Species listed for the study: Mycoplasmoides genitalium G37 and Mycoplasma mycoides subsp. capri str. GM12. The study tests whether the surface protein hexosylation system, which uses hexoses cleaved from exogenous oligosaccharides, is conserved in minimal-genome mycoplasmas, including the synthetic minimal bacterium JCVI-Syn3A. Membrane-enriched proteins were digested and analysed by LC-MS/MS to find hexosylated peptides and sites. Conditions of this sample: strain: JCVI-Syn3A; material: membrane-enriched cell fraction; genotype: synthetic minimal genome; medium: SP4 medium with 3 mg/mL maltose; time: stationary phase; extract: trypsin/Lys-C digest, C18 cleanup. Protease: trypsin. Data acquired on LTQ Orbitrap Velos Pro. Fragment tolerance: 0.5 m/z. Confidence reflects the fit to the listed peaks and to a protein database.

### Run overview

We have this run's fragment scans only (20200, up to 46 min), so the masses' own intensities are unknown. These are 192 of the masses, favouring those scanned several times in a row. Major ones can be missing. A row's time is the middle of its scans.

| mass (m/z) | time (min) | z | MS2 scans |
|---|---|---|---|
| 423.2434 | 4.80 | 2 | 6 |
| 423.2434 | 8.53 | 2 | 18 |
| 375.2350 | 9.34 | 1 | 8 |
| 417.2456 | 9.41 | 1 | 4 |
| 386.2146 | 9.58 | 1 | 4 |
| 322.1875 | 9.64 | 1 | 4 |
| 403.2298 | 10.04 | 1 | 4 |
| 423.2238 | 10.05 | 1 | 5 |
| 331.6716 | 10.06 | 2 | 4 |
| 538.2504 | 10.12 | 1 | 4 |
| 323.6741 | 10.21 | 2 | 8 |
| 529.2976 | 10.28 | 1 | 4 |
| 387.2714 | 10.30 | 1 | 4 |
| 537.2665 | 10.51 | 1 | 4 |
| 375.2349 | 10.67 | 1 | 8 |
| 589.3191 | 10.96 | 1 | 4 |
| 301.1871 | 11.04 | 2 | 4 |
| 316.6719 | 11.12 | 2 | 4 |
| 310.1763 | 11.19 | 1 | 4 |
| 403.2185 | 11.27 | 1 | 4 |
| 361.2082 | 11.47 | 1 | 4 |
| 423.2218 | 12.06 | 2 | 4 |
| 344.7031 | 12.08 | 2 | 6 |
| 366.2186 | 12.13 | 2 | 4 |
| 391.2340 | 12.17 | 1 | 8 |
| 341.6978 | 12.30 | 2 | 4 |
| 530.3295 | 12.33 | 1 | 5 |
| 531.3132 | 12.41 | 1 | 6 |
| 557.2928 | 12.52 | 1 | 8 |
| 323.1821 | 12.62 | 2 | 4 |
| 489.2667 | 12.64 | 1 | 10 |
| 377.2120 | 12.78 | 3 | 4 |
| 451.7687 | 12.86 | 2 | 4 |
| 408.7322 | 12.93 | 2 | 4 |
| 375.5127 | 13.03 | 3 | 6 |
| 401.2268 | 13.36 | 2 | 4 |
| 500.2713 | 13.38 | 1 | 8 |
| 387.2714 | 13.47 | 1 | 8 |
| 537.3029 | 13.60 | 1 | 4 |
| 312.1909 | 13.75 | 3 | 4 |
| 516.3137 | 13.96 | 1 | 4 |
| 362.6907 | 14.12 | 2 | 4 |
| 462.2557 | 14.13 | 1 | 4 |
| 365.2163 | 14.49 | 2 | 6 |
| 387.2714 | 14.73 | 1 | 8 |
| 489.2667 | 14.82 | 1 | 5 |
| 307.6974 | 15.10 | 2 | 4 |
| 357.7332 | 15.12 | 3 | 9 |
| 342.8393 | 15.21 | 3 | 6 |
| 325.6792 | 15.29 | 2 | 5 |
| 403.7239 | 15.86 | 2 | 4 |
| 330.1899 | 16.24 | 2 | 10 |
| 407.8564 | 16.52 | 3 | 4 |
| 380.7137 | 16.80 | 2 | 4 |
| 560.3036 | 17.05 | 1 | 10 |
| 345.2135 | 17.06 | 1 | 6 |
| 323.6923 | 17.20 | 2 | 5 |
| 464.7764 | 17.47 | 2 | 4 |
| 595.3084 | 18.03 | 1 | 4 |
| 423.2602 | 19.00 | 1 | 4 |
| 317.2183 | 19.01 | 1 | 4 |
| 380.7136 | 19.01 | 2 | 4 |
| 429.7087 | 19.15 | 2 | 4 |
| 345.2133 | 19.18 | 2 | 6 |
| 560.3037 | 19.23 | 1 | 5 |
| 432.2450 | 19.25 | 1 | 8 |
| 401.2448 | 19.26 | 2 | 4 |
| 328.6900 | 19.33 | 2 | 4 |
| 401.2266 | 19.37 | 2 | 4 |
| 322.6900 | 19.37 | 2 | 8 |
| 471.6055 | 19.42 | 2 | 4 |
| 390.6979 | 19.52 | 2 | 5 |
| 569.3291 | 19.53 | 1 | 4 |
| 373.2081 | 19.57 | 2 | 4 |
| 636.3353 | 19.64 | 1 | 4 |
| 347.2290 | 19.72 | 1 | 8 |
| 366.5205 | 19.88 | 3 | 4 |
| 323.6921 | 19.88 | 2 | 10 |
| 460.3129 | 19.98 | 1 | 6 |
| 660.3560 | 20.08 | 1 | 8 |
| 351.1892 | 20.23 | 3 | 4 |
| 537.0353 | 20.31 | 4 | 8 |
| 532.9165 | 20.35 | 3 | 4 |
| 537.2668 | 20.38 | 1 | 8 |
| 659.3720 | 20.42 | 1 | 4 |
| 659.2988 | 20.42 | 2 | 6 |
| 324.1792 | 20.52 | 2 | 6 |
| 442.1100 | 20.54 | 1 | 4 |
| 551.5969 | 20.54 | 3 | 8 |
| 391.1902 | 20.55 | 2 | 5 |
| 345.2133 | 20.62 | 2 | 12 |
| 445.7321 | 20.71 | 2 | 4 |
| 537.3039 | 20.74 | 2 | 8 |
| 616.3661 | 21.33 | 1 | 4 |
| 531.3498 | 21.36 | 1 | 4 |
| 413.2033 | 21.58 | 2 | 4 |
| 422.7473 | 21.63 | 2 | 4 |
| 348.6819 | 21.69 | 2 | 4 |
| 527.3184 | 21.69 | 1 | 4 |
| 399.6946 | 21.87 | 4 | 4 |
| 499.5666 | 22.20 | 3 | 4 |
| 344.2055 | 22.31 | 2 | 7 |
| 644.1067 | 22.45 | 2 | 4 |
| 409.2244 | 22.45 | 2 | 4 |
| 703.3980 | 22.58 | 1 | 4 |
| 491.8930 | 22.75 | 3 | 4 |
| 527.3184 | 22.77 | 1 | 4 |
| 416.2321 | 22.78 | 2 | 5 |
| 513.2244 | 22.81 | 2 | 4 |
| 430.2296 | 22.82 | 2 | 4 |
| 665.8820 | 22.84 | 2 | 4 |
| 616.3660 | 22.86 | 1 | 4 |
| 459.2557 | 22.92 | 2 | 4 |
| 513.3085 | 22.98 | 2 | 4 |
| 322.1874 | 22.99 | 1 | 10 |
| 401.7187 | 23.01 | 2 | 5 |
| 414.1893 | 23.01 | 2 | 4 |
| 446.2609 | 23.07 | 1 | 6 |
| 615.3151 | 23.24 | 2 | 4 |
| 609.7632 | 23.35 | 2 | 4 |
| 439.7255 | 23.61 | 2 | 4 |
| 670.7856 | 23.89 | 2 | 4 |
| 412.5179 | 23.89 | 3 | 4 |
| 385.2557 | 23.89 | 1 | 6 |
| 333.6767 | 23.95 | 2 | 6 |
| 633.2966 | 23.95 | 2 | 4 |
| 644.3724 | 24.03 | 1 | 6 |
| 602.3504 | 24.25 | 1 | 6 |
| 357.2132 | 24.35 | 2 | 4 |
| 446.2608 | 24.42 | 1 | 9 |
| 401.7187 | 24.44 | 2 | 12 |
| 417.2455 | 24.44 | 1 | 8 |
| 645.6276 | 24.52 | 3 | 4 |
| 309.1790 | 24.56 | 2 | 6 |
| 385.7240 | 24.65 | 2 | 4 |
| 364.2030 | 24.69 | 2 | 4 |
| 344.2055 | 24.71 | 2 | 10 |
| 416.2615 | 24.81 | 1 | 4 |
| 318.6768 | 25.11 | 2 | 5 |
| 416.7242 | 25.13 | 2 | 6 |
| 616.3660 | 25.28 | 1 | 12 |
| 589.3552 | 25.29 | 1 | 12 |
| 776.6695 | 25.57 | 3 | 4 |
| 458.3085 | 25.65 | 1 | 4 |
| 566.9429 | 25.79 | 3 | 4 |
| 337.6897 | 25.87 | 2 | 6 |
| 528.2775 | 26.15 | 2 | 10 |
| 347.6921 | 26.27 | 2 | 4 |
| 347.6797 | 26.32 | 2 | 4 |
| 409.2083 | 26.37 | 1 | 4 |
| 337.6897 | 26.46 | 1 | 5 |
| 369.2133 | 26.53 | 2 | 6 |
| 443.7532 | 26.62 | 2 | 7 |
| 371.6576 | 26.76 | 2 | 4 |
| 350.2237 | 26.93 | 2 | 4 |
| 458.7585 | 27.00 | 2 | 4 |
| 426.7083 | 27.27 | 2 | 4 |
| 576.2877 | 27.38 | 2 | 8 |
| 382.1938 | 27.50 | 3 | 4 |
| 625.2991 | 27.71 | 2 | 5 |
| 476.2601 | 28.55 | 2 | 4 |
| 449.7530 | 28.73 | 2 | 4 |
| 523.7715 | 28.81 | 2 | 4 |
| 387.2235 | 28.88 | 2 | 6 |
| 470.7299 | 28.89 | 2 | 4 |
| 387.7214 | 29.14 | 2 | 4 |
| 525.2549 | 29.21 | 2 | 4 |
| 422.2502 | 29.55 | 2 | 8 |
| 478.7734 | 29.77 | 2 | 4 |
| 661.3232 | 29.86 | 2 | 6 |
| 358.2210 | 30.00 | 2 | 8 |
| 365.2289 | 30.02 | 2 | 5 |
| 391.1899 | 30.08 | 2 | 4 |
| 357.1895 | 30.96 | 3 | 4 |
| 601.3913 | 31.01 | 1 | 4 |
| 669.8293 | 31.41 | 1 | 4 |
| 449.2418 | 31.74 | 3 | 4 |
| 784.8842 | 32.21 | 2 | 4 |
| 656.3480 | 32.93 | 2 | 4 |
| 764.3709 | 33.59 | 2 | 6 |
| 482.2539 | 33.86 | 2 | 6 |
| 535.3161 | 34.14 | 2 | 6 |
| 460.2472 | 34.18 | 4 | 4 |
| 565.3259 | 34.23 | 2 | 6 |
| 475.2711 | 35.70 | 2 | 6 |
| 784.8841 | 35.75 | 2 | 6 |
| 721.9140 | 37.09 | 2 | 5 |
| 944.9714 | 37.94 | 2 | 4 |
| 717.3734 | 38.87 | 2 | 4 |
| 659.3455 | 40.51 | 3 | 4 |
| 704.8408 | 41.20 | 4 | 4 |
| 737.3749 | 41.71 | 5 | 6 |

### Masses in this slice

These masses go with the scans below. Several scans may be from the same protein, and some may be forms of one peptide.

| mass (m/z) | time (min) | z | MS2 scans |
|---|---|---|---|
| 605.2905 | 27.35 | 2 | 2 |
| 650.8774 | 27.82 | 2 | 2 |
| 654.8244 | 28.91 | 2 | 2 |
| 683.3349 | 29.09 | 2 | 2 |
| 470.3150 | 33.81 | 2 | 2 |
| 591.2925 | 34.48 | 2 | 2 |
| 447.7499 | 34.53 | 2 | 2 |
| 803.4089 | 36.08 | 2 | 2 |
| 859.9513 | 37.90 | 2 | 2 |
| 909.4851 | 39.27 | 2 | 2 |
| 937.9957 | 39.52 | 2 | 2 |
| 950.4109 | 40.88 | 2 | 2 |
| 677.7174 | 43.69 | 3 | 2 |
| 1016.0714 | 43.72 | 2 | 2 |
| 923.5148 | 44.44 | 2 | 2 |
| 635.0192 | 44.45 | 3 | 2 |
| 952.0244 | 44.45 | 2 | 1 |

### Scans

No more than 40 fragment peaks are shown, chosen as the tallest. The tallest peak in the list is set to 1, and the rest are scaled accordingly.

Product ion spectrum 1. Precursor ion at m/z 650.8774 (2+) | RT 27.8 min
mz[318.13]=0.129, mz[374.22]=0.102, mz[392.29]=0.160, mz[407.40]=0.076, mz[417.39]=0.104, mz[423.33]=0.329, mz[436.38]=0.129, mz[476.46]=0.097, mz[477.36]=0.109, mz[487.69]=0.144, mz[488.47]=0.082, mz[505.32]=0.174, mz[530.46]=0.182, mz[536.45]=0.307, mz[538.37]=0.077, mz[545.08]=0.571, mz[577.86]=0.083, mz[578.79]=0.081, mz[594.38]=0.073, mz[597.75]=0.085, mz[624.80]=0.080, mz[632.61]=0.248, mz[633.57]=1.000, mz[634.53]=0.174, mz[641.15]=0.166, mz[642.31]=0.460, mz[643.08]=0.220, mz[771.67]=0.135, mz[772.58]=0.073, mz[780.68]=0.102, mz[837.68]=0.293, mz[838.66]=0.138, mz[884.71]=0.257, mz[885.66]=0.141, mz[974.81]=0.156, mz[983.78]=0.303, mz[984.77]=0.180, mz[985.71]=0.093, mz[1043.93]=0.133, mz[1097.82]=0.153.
Peak assignments:
- y4, 417.39
- y5 +L, 530.46
- y7 +HI, 780.68
- y8 +G, 837.68
- y9 +H, 974.81
- y10 2+ +N, 545.08
- y11 2+ +V, 594.38
- b7, 771.67
- b8 +L, 884.71
- b9 +V, 983.78
- b10 +N, 1097.82
- a4, 436.38
- precursor-H2O 2+, 642.31
- b7 M+1, 772.58
- y8 M+1, 838.66
- b8 M+1, 885.66
- b9 M+1, 984.77
Sequence: LVNHGHILVNGK, probability 99%

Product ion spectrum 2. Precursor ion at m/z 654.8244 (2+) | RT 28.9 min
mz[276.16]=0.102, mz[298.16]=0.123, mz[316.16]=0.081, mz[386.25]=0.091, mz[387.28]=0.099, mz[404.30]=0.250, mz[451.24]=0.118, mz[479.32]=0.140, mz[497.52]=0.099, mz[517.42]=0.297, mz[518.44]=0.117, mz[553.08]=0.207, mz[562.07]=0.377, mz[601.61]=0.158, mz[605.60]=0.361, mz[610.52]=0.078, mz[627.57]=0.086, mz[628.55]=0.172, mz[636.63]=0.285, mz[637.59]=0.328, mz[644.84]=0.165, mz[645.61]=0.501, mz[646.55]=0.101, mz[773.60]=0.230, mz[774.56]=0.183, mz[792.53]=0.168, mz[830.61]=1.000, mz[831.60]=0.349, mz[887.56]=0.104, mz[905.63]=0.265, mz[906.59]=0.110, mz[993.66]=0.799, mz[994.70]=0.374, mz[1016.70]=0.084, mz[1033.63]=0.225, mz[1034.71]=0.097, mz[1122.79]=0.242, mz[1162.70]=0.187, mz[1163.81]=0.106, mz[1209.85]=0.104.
Peak assignments:
- y3 +QEK, 404.30
- y4 +L, 517.42
- y5 +Q, 645.61
- y6 +Q, 773.60
- y7 +G, 830.61
- y8 +Y, 993.66
- y8 2+, 497.52
- y9 +E, 1122.79
- y9 2+, 562.07
- y10 +S, 1209.85
- y10 2+, 605.60
- b3 +VSE, 316.16
- b4 +Y, 479.32
- b7 +GQQ, 792.53
- b8 +L, 905.63
- b9 +Q, 1033.63
- b10 +E, 1162.70
- y5-H2O, 627.57
- y5-NH3, 628.55
- y9-H2O 2+, 553.08
- b8-H2O, 887.56
- b9-NH3, 1016.70
- y6 2+ or y3-NH3, 387.28
- y4 M+1, 518.44
- y5 M+1, 646.55
- y7 M+1, 831.60
- b8 M+1, 906.59
- y8 M+1, 994.70
- b9 M+1, 1034.71
- b10 M+1, 1163.81
Sequence: VSEYGQQLQEK, probability 99%

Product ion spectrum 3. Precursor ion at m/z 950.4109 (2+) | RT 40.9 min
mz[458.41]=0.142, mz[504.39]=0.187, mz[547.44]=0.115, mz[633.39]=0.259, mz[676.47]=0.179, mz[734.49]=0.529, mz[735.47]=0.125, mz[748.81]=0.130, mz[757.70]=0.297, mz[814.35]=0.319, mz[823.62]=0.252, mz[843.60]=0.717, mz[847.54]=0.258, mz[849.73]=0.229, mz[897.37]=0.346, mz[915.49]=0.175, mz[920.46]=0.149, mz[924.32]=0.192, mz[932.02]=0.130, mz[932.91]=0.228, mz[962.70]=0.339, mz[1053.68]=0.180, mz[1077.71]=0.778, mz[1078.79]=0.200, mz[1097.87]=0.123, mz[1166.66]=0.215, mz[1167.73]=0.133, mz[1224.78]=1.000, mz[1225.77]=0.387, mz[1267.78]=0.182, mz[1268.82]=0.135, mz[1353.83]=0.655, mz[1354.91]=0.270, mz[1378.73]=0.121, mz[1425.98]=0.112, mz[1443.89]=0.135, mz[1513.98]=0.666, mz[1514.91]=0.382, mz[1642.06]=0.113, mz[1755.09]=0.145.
Peak assignments:
- y4, 504.39
- y5 +E, 633.39
- y6 +T, 734.49
- y7 +L, 847.54
- y8 +D, 962.70
- y9 +D, 1077.71
- y10 +F, 1224.78
- y11 +E, 1353.83
- y12 +C(cam), 1513.98
- y12 2+, 757.70
- y13 2+ +L, 814.35
- y14 2+ +A, 849.73
- b5, 547.44
- b6 +E, 676.47
- b7 +F, 823.62
- b9 +DD, 1053.68
- b10 +L, 1166.66
- b11 +T, 1267.78
- b8-H2O, 920.46
- b12-H2O, 1378.73
- y6 M+1, 735.47
- y9 M+1, 1078.79
- b10 M+1, 1167.73
- y10 M+1, 1225.77
- b11 M+1, 1268.82
- y11 M+1, 1354.91
- y12 M+1, 1514.91
Sequence: SDALC(cam)EFDDLTEDELK, probability 99%

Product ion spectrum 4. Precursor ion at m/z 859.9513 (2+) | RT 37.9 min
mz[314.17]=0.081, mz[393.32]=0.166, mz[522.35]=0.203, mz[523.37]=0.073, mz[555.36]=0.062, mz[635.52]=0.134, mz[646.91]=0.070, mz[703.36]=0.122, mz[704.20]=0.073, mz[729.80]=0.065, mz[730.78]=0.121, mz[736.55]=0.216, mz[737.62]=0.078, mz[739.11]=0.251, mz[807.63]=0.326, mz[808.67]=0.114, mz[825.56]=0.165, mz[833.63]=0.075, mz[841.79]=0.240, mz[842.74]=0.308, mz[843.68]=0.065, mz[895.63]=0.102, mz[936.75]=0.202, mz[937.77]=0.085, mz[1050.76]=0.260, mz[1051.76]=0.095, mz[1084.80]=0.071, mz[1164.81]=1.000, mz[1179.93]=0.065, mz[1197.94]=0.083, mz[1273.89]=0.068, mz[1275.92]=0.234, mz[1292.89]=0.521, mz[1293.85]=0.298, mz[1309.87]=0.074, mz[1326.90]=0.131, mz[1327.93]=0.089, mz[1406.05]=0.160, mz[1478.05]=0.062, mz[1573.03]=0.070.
Peak assignments:
- y3 +FVK, 393.32
- y4 +E, 522.35
- y5 +L, 635.52
- y6 +T, 736.55
- y7 +A, 807.63
- y8 +E, 936.75
- y9 +N, 1050.76
- y10 +N, 1164.81
- y11 +Q, 1292.89
- y11 2+, 646.91
- y12 +L, 1406.05
- y13 2+ +A, 739.11
- b3 +LEA, 314.17
- b5 +LQ, 555.36
- b10, 1084.80
- b11 +L, 1197.94
- b12 +E, 1326.90
- b14 +FV, 1573.03
- y11-NH3, 1275.92
- b8-NH3, 895.63
- b11-H2O, 1179.93
- b12-NH3, 1309.87
- y4 M+1, 523.37
- y6 M+1, 737.62
- y7 M+1, 808.67
- y8 M+1, 937.77
- y9 M+1, 1051.76
- y11 M+1, 1293.85
- b12 M+1, 1327.93
Sequence: LEALQNNEATLEFVK, probability 99%

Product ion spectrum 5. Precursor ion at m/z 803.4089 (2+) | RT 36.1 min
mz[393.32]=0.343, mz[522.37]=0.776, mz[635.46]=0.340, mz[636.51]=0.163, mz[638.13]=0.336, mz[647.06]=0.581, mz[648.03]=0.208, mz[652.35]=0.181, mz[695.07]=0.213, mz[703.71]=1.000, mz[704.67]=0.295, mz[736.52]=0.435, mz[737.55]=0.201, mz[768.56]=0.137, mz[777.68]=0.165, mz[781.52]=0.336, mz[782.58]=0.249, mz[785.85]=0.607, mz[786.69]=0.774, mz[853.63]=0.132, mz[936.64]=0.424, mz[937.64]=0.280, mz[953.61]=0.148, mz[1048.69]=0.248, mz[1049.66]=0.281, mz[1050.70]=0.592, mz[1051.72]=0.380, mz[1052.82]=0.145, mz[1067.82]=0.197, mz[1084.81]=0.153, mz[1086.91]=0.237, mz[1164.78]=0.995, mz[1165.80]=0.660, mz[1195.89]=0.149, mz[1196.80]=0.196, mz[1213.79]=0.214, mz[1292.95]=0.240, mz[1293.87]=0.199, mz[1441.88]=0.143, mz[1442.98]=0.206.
Against scan 4, the neutral mass is about 113.08 Da lighter. Shared peaks include that scan's y4, y5, y6, y8, y9, y10, y11 and y11 2+. Shifted by that mass: scan 4's b11 to 1084.81 (b10 here), b12 to 1213.79 (b11 here).
Peak assignments:
- y3 +FVK, 393.32
- y4 +E, 522.37
- y5 +L, 635.46
- y6 +T, 736.52
- y8 +EA, 936.64
- y9 +N, 1050.70
- y10 +N, 1164.78
- y11 +Q, 1292.95
- y11 2+, 647.06
- y12 2+ +L, 703.71
- b10, 1084.81
- b11 +E, 1213.79
- b6-H2O, 652.35
- b7-H2O, 781.52
- b8-NH3, 853.63
- b9-H2O, 953.61
- b11-NH3, 1196.80
- b13-H2O, 1441.88
- y5 M+1, 636.51
- y6 M+1, 737.55
- y8 M+1, 937.64
- y9 M+1, 1051.72
- y10 M+1, 1165.80
- y11 M+1, 1293.87
Sequence: EALQNNEATLEFVK, probability 99%

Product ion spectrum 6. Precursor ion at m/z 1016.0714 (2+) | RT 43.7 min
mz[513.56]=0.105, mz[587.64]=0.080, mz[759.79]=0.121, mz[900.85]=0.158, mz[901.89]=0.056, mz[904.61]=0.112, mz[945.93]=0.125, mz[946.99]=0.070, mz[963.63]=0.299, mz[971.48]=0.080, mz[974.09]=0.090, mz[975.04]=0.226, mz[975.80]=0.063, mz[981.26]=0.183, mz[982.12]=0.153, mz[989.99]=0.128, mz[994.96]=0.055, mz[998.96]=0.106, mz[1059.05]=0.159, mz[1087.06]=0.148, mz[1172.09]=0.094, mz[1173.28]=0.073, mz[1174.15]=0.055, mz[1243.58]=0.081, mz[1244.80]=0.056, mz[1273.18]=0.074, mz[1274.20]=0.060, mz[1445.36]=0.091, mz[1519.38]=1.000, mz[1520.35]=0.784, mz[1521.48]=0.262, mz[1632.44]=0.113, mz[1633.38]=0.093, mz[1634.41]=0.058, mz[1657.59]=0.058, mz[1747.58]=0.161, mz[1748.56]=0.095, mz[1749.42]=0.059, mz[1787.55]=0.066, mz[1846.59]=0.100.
Peak assignments:
- y5, 587.64
- y7 +GD, 759.79
- y10 +LSV, 1059.05
- y11 +L, 1172.09
- b4, 513.56
- b9, 1087.06
- b11 +SV, 1273.18
- y9 or a8, 945.93
- y11 M+1, 1173.28
- b11 M+1, 1274.20
Sequence: (cam)-KVDIPSYLLSVGDLVEVK, probability 15% / KVD(cam)IPSYLLSVGDLVEVK, probability 10% / K(cam)VDIPSYLLSVGDLVEVK, probability 5%

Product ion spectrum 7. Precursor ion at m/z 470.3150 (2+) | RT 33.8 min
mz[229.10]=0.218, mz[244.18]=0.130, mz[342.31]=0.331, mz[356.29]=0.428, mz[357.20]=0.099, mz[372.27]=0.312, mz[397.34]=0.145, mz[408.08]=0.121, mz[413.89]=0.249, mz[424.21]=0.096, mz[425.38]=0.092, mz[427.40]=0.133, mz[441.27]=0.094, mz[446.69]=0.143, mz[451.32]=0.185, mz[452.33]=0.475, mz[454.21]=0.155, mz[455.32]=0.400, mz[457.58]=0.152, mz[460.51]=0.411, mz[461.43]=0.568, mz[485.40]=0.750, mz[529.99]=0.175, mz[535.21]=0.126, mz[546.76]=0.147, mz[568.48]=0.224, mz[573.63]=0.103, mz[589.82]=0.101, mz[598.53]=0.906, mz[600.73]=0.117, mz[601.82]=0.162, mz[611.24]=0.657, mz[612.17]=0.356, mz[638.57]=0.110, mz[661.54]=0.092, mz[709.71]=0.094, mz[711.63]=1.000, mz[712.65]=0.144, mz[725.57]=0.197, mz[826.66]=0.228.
Peak assignments:
- y2 +PK, 244.18
- y3 +K, 372.27
- y4 +I, 485.40
- y5 +L, 598.53
- y6 +I, 711.63
- y6 2+, 356.29
- y7 +D, 826.66
- y7 2+, 413.89
- b2 +ID, 229.10
- b3 +I, 342.31
- b4 +L, 455.32
- b5 +I, 568.48
- a4, 427.40
- precursor-H2O 2+, 461.43
- y6 M+1, 712.65
Sequence: IDILIKPK, probability 99%

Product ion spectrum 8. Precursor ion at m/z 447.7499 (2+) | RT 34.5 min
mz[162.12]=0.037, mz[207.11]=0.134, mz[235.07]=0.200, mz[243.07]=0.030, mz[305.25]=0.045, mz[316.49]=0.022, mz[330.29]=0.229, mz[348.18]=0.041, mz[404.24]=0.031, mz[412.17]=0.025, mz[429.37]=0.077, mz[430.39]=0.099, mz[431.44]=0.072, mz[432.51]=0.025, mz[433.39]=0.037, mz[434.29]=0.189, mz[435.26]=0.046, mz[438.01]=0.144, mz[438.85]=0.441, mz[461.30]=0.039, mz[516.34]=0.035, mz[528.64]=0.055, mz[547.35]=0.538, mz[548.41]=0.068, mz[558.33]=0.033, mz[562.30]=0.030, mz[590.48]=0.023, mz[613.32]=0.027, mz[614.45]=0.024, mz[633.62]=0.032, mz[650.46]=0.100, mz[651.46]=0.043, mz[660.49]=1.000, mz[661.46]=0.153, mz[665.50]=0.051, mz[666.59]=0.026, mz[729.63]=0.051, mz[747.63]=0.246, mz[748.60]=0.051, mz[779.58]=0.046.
Peak assignments:
- y3 +TGK, 305.25
- y4 +E, 434.29
- y5 +L, 547.35
- y6 +I, 660.49
- y7 +S, 747.63
- b2 +FS, 235.07
- b3 +I, 348.18
- b4 +L, 461.30
- b5 +E, 590.48
- b3-H2O, 330.29
- a2, 207.11
- a4, 433.39
- precursor-H2O 2+, 438.85
- y4 M+1, 435.26
- y5 M+1, 548.41
- y6 M+1, 661.46
- y7 M+1, 748.60
Sequence: FSILETGK, probability 99%

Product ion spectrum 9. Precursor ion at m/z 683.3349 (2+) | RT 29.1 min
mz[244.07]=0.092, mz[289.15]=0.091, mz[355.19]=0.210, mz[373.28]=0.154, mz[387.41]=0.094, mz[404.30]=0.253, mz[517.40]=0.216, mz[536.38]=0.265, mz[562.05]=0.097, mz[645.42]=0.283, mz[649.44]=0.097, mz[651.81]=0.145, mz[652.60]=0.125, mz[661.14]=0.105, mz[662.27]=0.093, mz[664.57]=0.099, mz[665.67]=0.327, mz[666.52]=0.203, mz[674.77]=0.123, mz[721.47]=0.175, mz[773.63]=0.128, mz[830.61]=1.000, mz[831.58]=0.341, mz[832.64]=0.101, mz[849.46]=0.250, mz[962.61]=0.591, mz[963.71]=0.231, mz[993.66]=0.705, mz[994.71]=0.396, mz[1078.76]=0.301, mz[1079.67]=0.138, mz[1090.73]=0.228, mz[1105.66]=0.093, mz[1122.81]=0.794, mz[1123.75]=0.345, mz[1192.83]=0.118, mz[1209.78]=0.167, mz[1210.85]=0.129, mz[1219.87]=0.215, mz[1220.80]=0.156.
Against scan 2, this peptide measures about 57.02 Da heavier. Shared peaks include scan 2's y4, y5, y6, y7, y8, y9, y9 2+ and y10. Moved by the same mass: that scan's b3 to 373.28, b4 to 536.38, b7 to 849.46, b8 to 962.61, b9 to 1090.73.
Peak assignments:
- y3 +QEK, 404.30
- y4 +L, 517.40
- y5 +Q, 645.42
- y6 +Q, 773.63
- y7 +G, 830.61
- y8 +Y, 993.66
- y9 +E, 1122.81
- y9 2+, 562.05
- y10 +S, 1209.78
- b3 +(cam)-VSE, 373.28
- b4 +Y, 536.38
- b6 +GQ, 721.47
- b7 +Q, 849.46
- b8 +L, 962.61
- b9 +Q, 1090.73
- y9-NH3, 1105.66
- y6 2+ or y3-NH3, 387.41
- precursor-H2O 2+, 674.77
- y7 M+1, 831.58
- b8 M+1, 963.71
- y8 M+1, 994.71
- y9 M+1, 1123.75
- y10 M+1, 1210.85
Sequence: (cam)-VSEYGQQLQEK, probability 85%

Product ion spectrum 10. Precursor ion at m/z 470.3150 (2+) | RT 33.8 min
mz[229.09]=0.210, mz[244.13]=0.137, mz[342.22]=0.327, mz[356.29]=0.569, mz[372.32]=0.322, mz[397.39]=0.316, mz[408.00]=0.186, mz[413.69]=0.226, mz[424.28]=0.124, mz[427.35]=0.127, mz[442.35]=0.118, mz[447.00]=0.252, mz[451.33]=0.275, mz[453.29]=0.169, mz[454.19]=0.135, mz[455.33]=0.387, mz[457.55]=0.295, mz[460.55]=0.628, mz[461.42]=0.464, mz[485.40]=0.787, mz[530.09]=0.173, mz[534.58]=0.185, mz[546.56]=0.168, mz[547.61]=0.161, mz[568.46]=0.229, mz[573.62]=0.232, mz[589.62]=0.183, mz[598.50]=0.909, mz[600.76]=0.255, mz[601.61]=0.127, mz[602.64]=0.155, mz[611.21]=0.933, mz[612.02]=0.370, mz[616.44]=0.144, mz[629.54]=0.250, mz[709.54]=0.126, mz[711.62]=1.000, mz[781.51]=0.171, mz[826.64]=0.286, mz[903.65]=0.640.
The same precursor as scan 7 and at about the same time. Shared peaks include that scan's b5, y2, y3, y4, y5, y6, y6 2+ and y7.
Peak assignments:
- y2 +PK, 244.13
- y3 +K, 372.32
- y4 +I, 485.40
- y5 +L, 598.50
- y6 +I, 711.62
- y6 2+, 356.29
- y7 +D, 826.64
- b2 +ID, 229.09
- b3 +I, 342.22
- b4 +L, 455.33
- b5 +I, 568.46
- b7 2+ +KP, 397.39
- a4, 427.35
Sequence: IDILIKPK, probability 99%

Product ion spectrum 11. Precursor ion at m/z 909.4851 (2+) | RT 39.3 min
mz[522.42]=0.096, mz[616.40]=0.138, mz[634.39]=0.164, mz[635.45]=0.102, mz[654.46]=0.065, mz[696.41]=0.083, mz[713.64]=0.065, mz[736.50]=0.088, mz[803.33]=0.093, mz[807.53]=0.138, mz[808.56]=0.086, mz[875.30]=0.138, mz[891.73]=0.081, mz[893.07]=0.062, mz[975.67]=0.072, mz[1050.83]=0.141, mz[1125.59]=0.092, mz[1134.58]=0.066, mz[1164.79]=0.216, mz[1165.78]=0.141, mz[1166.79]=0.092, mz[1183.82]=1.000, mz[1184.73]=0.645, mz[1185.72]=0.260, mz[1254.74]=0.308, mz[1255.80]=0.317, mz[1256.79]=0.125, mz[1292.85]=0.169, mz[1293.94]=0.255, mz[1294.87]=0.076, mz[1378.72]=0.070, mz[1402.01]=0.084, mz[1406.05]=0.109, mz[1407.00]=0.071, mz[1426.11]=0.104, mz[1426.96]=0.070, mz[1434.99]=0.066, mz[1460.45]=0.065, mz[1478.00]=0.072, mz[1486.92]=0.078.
Compared with scan 4, this peptide measures about 99.07 Da heavier. The peaks in common include scan 4's y4, y6, y7, y9, y10, y11 and y12. Shifted by that mass: scan 4's b5 to 654.46 (b6 here), b10 to 1183.82 (b11 here), b12 to 1426.11 (b13 here).
Peak assignments:
- y4, 522.42
- y6 +TL, 736.50
- y7 +A, 807.53
- y9 +NE, 1050.83
- y10 +N, 1164.79
- y11 +Q, 1292.85
- y12 +L, 1406.05
- b6, 654.46
- b11, 1183.82
- b13 +LE, 1426.11
- y7 M+1, 808.56
- b11 M+1, 1184.73
- y12 M+1, 1407.00
- b13 M+1, 1426.96
Sequence: VLEALQNNEATLEFVK, probability 99%

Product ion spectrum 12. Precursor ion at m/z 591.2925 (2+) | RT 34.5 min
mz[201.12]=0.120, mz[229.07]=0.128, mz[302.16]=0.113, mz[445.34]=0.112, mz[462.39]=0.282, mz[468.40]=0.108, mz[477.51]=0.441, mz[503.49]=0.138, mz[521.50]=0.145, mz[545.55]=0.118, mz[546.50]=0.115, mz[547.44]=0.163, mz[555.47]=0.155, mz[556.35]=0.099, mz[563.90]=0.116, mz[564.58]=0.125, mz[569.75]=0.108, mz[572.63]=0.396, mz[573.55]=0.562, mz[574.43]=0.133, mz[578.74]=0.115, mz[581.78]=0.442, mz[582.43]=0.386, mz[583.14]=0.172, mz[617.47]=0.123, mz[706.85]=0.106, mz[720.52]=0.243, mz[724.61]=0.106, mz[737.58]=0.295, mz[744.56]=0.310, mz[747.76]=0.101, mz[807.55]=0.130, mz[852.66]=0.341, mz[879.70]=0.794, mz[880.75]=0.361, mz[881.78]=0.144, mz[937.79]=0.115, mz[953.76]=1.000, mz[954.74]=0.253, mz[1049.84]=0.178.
Peak assignments:
- y4, 462.39
- y6 +FQ, 737.58
- y7 +D, 852.66
- y8 +T, 953.76
- y8 2+, 477.51
- b2 +DI, 229.07
- b4 +TD, 445.34
- b6 +FQ, 720.52
- b7 +S, 807.55
- a2, 201.12
- a3, 302.16
- precursor-H2O 2+, 582.43
- y8 M+1, 954.74
Sequence: DITDFQSSIR, probability 98%

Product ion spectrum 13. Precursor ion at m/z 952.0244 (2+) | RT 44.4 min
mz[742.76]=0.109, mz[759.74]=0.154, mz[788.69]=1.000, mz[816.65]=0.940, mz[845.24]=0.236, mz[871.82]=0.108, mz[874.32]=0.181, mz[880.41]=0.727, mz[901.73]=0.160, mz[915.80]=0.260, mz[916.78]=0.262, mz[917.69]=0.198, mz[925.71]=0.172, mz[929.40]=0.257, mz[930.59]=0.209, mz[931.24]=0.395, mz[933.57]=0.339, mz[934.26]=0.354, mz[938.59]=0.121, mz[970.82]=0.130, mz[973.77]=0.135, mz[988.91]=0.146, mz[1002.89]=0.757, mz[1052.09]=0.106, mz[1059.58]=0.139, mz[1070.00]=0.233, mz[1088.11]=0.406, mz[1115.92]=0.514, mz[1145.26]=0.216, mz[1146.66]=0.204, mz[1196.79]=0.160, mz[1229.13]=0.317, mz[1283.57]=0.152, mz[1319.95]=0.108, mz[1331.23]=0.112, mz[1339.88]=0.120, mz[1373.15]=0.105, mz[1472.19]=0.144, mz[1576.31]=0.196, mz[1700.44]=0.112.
Peak assignments:
- y6, 759.74
- y7 +G, 816.65
- y8 +V, 915.80
- y9 +S, 1002.89
- y10 +L, 1115.92
- y11 +L, 1229.13
- y14 +PSY, 1576.31
- y15 2+ +I, 845.24
- b7, 788.69
- b8 +L, 901.73
- b9 +S, 988.91
- b13, 1373.15
- b14 +V, 1472.19
- y6-NH3, 742.76
- b9-H2O, 970.82
- b10-H2O, 1070.00
Sequence: VDIPSYLLSVGDLVE(cam)VK, probability 55% / VDIPSYLLSVGD(cam)LVEVK, probability 10%

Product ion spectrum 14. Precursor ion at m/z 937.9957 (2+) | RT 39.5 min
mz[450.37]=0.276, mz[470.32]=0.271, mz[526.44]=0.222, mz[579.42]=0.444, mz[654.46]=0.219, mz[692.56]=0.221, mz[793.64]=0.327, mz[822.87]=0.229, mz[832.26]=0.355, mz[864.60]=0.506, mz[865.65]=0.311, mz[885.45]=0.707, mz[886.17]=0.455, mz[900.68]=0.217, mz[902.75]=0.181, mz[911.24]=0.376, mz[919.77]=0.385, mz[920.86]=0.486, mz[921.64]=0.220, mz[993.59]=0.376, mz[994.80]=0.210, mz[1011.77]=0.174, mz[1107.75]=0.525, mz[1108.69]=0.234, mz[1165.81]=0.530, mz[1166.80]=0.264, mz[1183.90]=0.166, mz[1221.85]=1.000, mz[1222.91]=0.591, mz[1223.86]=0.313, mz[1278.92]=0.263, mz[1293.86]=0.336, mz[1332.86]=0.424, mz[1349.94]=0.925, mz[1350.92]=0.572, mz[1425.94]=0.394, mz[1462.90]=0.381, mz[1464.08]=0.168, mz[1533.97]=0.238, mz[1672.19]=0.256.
Peak assignments: -
Sequence: no reliable match

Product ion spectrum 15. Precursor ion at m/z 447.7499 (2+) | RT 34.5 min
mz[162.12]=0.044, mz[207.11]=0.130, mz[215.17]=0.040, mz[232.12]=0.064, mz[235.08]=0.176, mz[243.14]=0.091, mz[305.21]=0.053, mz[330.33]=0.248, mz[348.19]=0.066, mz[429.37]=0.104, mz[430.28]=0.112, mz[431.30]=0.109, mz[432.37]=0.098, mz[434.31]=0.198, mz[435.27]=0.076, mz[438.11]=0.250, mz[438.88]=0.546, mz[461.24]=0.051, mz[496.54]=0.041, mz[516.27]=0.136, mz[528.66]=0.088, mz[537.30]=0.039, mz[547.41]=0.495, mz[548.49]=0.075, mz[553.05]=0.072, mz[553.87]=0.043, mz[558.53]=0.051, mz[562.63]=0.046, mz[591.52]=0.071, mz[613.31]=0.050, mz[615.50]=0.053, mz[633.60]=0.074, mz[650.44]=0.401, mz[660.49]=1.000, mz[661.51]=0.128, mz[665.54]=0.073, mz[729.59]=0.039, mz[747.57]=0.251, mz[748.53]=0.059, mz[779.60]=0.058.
The same precursor as scan 8 and at about the same time. Recurring here: scan 8's b2, b3, b4, y3, y4, y5, y6 and y7.
Peak assignments:
- y3 +TGK, 305.21
- y4 +E, 434.31
- y5 +L, 547.41
- y6 +I, 660.49
- y7 +S, 747.57
- b2 +FS, 235.08
- b3 +I, 348.19
- b4 +L, 461.24
- y7-H2O, 729.59
- b3-H2O, 330.33
- a2, 207.11
- precursor-H2O 2+, 438.88
- y4 M+1, 435.27
- y5 M+1, 548.49
- y6 M+1, 661.51
Sequence: FSILETGK, probability 99%

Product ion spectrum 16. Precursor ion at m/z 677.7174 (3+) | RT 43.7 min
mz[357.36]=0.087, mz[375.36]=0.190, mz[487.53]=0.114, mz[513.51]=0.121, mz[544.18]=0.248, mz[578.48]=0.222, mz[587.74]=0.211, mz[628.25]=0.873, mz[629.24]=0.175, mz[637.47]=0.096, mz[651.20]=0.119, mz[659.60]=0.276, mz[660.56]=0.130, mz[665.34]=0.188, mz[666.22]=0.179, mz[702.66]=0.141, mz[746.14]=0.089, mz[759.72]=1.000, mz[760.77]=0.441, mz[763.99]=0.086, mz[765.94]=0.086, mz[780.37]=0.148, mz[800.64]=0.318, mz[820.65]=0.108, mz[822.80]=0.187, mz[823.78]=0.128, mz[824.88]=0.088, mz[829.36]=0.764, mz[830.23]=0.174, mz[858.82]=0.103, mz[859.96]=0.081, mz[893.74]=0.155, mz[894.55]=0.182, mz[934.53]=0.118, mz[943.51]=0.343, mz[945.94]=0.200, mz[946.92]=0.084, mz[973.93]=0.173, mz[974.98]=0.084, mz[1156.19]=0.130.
Peak assignments:
- y3 +EVK, 375.36
- y6 +DLV, 702.66
- y7 +G, 759.72
- y8 +V, 858.82
- y9 +S, 945.94
- b4, 513.51
- b8, 973.93
- b8 2+, 487.53
- b9 2+ +L, 544.18
- b15 2+, 829.36
- b16 2+ +E, 893.74
- b17 2+ +V, 943.51
- b11-H2O 2+, 628.25
- y5 or b10 2+, 587.74
- y7 M+1, 760.77
- y9 M+1, 946.92
- b8 M+1, 974.98
Sequence: (cam)-KVDIPSYLLSVGDLVEVK, probability 55% / KVD(cam)IPSYLLSVGDLVEVK, probability 10% / K(cam)VDIPSYLLSVGDLVEVK, probability 5%

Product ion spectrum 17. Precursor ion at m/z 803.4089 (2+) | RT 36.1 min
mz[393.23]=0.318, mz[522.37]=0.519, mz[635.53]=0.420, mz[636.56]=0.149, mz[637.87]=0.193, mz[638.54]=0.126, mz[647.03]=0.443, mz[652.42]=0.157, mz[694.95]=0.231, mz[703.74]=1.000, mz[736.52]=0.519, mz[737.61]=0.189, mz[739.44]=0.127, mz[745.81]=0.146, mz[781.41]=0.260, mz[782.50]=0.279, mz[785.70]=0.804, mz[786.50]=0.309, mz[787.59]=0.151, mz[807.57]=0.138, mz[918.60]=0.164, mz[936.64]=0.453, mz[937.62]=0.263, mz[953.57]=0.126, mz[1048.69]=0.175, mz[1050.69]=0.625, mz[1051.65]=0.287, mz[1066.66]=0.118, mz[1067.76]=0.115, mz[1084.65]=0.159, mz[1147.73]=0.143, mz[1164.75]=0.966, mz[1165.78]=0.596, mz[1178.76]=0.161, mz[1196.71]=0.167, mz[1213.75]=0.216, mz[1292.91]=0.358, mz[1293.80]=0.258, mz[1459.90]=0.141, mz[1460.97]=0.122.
Same precursor as scan 5 and at about the same time. The peaks in common include that scan's y5, y6, y8, y9, y10, y11, y11 2+ and y12 2+.
Peak assignments:
- y3 +FVK, 393.23
- y4 +E, 522.37
- y5 +L, 635.53
- y6 +T, 736.52
- y7 +A, 807.57
- y8 +E, 936.64
- y9 +N, 1050.69
- y10 +N, 1164.75
- y11 +Q, 1292.91
- y11 2+, 647.03
- y12 2+ +L, 703.74
- b10, 1084.65
- b11 +E, 1213.75
- y8-H2O, 918.60
- y10-NH3, 1147.73
- b6-H2O, 652.42
- b7-H2O, 781.41
- b7-NH3, 782.50
- b9-H2O, 953.57
- b10-H2O, 1066.66
- b11-NH3, 1196.71
- b13 or y13-NH3, 1459.90
- y5 M+1, 636.56
- y6 M+1, 737.61
- y8 M+1, 937.62
- y9 M+1, 1051.65
- y10 M+1, 1165.78
- y11 M+1, 1293.80
Sequence: EALQNNEATLEFVK, probability 99%

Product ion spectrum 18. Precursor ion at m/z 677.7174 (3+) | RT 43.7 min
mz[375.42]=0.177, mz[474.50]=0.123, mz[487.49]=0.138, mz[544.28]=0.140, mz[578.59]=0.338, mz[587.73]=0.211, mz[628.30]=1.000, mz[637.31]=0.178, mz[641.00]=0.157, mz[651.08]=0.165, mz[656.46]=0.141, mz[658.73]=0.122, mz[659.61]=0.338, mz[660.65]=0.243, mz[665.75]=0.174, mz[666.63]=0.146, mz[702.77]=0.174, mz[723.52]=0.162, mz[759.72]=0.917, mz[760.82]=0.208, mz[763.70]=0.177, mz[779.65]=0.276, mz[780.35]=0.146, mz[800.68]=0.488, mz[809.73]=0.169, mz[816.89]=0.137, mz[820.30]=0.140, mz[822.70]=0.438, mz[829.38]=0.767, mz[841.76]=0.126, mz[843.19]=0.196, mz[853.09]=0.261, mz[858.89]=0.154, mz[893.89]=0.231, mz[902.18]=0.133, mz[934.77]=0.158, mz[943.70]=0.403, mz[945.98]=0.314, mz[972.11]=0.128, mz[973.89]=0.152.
Peak assignments:
- y3 +EVK, 375.42
- y4 +V, 474.50
- y6 +DL, 702.77
- y7 +G, 759.72
- y8 +V, 858.89
- y9 +S, 945.98
- y15 2+, 816.89
- b8, 973.89
- b8 2+, 487.49
- b9 2+ +L, 544.28
- b11 2+ +SV, 637.31
- b12 2+ +G, 665.75
- b14 2+ +DL, 779.65
- b15 2+ +V, 829.38
- b16 2+ +E, 893.89
- y8-NH3, 841.76
- b11-H2O 2+, 628.30
- b15-H2O 2+, 820.30
- y5 or b10 2+, 587.73
- y7 M+1, 760.82
Sequence: (cam)-KVDIPSYLLSVGDLVEVK, probability 45% / KVD(cam)IPSYLLSVGDLVEVK, probability 10% / K(cam)VDIPSYLLSVGDLVEVK, probability 5%

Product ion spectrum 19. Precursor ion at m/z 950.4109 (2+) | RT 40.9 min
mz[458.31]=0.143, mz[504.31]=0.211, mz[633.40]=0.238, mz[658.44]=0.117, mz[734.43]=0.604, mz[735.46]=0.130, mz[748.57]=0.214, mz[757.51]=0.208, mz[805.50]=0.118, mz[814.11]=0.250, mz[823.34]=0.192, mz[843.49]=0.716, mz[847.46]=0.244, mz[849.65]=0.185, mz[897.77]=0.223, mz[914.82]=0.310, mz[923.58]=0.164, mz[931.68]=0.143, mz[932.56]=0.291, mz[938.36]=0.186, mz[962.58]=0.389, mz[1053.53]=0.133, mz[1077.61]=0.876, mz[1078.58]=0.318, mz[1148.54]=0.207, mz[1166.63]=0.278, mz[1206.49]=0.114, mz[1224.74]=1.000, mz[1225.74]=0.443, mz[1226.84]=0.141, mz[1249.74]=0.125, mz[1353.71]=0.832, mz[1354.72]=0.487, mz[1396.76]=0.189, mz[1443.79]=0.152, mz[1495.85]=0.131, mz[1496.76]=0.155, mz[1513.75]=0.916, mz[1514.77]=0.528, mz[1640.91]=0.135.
Same precursor as scan 3 and at about the same time. The peaks in common include that scan's y8, y9, y10, y11, y12, y12 2+, y13 2+ and y14 2+.
Peak assignments:
- y4, 504.31
- y5 +E, 633.40
- y6 +T, 734.43
- y7 +L, 847.46
- y8 +D, 962.58
- y9 +D, 1077.61
- y10 +F, 1224.74
- y11 +E, 1353.71
- y12 +C(cam), 1513.75
- y12 2+, 757.51
- y13 2+ +L, 814.11
- y14 2+ +A, 849.65
- b7, 823.34
- b8 +D, 938.36
- b9 +D, 1053.53
- b10 +L, 1166.63
- b12 +TE, 1396.76
- b14 +DE, 1640.91
- y12-H2O, 1495.85
- y12-NH3, 1496.76
- y12-H2O 2+, 748.57
- b6-H2O, 658.44
- b7-H2O, 805.50
- b10-H2O, 1148.54
- b11-H2O, 1249.74
- y6 M+1, 735.46
- y9 M+1, 1078.58
- y10 M+1, 1225.74
- y11 M+1, 1354.72
- y12 M+1, 1514.77
Sequence: SDALC(cam)EFDDLTEDELK, probability 99%

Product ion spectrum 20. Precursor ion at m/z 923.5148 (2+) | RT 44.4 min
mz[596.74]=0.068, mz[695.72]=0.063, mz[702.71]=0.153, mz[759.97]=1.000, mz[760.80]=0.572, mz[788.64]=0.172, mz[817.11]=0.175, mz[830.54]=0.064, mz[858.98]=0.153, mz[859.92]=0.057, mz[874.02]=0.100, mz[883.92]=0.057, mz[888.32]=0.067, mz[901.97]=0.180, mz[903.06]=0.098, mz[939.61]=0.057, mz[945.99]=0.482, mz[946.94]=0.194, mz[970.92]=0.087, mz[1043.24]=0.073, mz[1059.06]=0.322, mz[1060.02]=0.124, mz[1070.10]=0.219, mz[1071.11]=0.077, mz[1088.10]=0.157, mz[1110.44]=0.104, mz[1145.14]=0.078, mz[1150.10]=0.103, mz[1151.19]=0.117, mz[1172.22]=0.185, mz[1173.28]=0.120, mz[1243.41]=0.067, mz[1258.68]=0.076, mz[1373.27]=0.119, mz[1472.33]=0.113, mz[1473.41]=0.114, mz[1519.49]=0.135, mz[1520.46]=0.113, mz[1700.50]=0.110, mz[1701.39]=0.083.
Peak assignments:
- y6, 702.71
- y8 +VG, 858.98
- y9 +S, 945.99
- y10 +L, 1059.06
- b7, 788.64
- b8 +L, 901.97
- b10 +SV, 1088.10
- b8-H2O, 883.92
- b9-H2O, 970.92
- y8 M+1, 859.92
- b8 M+1, 903.06
- y9 M+1, 946.94
- y10 M+1, 1060.02
Sequence: VDIPSYLLSVGDLVEVK, probability 85%

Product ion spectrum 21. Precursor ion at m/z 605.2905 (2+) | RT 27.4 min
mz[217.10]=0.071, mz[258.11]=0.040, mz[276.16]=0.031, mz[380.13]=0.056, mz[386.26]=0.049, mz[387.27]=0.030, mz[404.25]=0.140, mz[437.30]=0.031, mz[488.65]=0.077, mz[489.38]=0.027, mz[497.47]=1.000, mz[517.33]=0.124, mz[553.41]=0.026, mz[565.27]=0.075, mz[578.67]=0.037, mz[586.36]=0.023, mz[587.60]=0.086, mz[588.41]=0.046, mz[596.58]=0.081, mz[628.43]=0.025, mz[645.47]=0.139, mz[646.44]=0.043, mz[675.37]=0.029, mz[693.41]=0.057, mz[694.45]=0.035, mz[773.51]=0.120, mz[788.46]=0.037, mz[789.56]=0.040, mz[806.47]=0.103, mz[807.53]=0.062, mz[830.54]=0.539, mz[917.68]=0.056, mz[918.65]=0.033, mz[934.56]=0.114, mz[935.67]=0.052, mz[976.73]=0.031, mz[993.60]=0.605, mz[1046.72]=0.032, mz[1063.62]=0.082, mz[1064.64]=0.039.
Against scan 2, this peptide measures about 99.07 Da lighter. Shared peaks include scan 2's y3, y4, y5, y6, y7, y8 and y8 2+. Shifted by that mass: scan 2's b3 to 217.10 (b2 here), b4 to 380.13 (b3 here), b7 to 693.41 (b6 here), b8 to 806.47 (b7 here), b9 to 934.56 (b8 here).
Peak assignments:
- y2 +EK, 276.16
- y3 +Q, 404.25
- y4 +L, 517.33
- y5 +Q, 645.47
- y6 +Q, 773.51
- y7 +G, 830.54
- y8 +Y, 993.60
- y8 2+, 497.47
- b2 +SE, 217.10
- b3 +Y, 380.13
- b4 +G, 437.30
- b5 +Q, 565.27
- b6 +Q, 693.41
- b7 +L, 806.47
- b8 +Q, 934.56
- b9 +E, 1063.62
- y3-H2O, 386.26
- y5-NH3, 628.43
- b6-H2O, 675.37
- b7-H2O, 788.46
- b7-NH3, 789.56
- precursor-H2O 2+, 596.58
- y5 M+1, 646.44
- b7 M+1, 807.53
- b8 M+1, 935.67
- b9 M+1, 1064.64
Sequence: SEYGQQLQEK, probability 99%

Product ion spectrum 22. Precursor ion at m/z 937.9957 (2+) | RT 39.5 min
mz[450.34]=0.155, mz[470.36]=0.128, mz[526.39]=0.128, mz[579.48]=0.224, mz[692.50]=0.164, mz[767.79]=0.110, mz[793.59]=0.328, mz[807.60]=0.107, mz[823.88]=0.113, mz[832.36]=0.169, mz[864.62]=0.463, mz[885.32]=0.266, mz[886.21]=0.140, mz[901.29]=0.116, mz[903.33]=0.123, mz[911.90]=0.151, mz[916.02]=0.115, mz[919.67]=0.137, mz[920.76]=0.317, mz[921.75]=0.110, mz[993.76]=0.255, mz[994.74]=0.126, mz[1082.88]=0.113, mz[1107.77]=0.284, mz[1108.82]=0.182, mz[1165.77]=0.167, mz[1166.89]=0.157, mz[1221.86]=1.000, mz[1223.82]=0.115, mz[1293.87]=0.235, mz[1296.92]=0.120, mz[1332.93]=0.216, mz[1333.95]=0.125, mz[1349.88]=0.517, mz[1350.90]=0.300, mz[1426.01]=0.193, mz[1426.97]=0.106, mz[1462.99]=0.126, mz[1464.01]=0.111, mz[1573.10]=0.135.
Peak assignments: -
Sequence: unidentified

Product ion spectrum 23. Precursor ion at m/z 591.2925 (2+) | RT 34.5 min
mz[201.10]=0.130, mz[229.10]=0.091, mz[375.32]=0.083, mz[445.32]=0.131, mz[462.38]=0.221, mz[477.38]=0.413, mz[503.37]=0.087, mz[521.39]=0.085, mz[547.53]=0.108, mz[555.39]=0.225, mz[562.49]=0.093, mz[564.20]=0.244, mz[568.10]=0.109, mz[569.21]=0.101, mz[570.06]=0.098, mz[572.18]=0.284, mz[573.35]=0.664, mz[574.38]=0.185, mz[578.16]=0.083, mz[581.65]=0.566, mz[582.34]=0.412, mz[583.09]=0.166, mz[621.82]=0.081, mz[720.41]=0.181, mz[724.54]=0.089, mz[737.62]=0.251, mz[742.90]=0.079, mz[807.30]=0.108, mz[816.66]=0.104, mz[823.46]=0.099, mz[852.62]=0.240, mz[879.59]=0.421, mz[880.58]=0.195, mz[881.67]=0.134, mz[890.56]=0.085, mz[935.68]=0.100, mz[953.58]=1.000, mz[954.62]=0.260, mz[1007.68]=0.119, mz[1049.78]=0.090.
The same precursor as scan 12 and at about the same time. Recurring here: scan 12's b4, b6, b7, y4, y6, y7, y8 and y8 2+.
Peak assignments:
- y3 +SIR, 375.32
- y4 +S, 462.38
- y6 +FQ, 737.62
- y7 +D, 852.62
- y8 +T, 953.58
- y8 2+, 477.38
- b2 +DI, 229.10
- b4 +TD, 445.32
- b6 +FQ, 720.41
- b7 +S, 807.30
- b9 +SI, 1007.68
- y5-NH3, 573.35
- a2, 201.10
- precursor-H2O 2+, 582.34
- y8 M+1, 954.62
Sequence: DITDFQSSIR, probability 99%

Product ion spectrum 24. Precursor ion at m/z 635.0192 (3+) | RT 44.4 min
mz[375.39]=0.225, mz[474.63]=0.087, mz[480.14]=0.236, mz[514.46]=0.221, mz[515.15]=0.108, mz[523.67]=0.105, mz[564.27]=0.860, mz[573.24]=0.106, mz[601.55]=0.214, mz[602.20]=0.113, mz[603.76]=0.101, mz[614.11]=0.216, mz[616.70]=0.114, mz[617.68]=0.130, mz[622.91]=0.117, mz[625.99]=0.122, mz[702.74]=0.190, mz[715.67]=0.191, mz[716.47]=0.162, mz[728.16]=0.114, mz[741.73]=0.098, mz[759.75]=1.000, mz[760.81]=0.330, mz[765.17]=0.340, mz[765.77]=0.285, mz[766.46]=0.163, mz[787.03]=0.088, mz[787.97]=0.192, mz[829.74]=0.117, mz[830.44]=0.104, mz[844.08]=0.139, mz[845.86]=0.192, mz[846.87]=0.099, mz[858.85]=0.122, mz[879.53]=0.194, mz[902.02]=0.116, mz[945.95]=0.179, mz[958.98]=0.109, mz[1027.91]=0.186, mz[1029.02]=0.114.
Against scan 20, this peptide measures about 57.02 Da heavier. Recurring here: scan 20's y6, y8 and y9. Shifted by that mass: scan 20's b7 to 845.86, b8 to 958.98.
Peak assignments:
- y3 +EVK, 375.39
- y4 +V, 474.63
- y6 +DL, 702.74
- y7 +G, 759.75
- y8 +V, 858.85
- y9 +S, 945.95
- b7, 845.86
- b8 +L, 958.98
- b8 2+, 480.14
- b9 2+ +S, 523.67
- b10 2+ +V, 573.24
- b11 2+ +G, 601.55
- b13 2+ +DL, 715.67
- b14 2+ +V, 765.17
- b15 2+ +E, 829.74
- y7-H2O, 741.73
- b10-H2O 2+, 564.27
- y7 M+1, 760.81
- b7 M+1, 846.87
Sequence: (cam)-VDIPSYLLSVGDLVEVK, probability 55% / VD(cam)IPSYLLSVGDLVEVK, probability 15%

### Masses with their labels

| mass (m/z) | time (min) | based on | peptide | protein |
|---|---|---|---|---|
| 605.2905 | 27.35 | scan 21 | SEYGQQLQEK | rpsD |
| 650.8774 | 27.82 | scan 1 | LVNHGHILVNGK | rpsD |
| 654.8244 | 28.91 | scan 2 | VSEYGQQLQEK | rpsD |
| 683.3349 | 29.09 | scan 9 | (cam)-VSEYGQQLQEK | rpsD |
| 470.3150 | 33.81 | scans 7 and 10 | IDILIKPK | polC |
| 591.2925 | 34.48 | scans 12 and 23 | DITDFQSSIR | polC |
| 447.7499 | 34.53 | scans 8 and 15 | FSILETGK | rpsD |
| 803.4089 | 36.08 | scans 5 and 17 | EALQNNEATLEFVK | rpsD |
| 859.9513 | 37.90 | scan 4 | LEALQNNEATLEFVK | rpsD |
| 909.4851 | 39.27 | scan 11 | VLEALQNNEATLEFVK | rpsD |
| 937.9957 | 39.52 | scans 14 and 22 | unknown | - |
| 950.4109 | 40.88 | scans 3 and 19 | SDALC(cam)EFDDLTEDELK | polC |
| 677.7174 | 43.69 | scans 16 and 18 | (cam)-KVDIPSYLLSVGDLVEVK (uncertain) | rpsD, if the peptide is right |
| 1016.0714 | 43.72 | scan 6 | (cam)-KVDIPSYLLSVGDLVEVK (only a guess) | rpsD, if the peptide is right |
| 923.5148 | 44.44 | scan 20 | VDIPSYLLSVGDLVEVK | rpsD |
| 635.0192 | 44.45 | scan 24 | (cam)-VDIPSYLLSVGDLVEVK (uncertain) | rpsD, if the peptide is right |
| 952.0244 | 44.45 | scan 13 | VDIPSYLLSVGDLVE(cam)VK (uncertain) | rpsD, if the peptide is right |

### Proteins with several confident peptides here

- Scans 1, 2, 4, 5, 8, 9, 11, 15, 17, 20 and 21: 8 peptides of Small ribosomal subunit protein uS4 (rpsD, Q6MTW7, Mycoplasma mycoides). These scans cover residues 17-24, 48-58, 117-128, 130-146 and 155-170 of its 208 residues. Scans 6, 13, 16, 18 and 24 may belong here too.
- Scans 3, 7, 10, 12, 19 and 23: 3 peptides of DNA polymerase III PolC-type (polC, A0AAE2JTT5, Mycoplasma mycoides). These scans cover residues 251-260, 267-282 and 470-477 of its 1482 residues.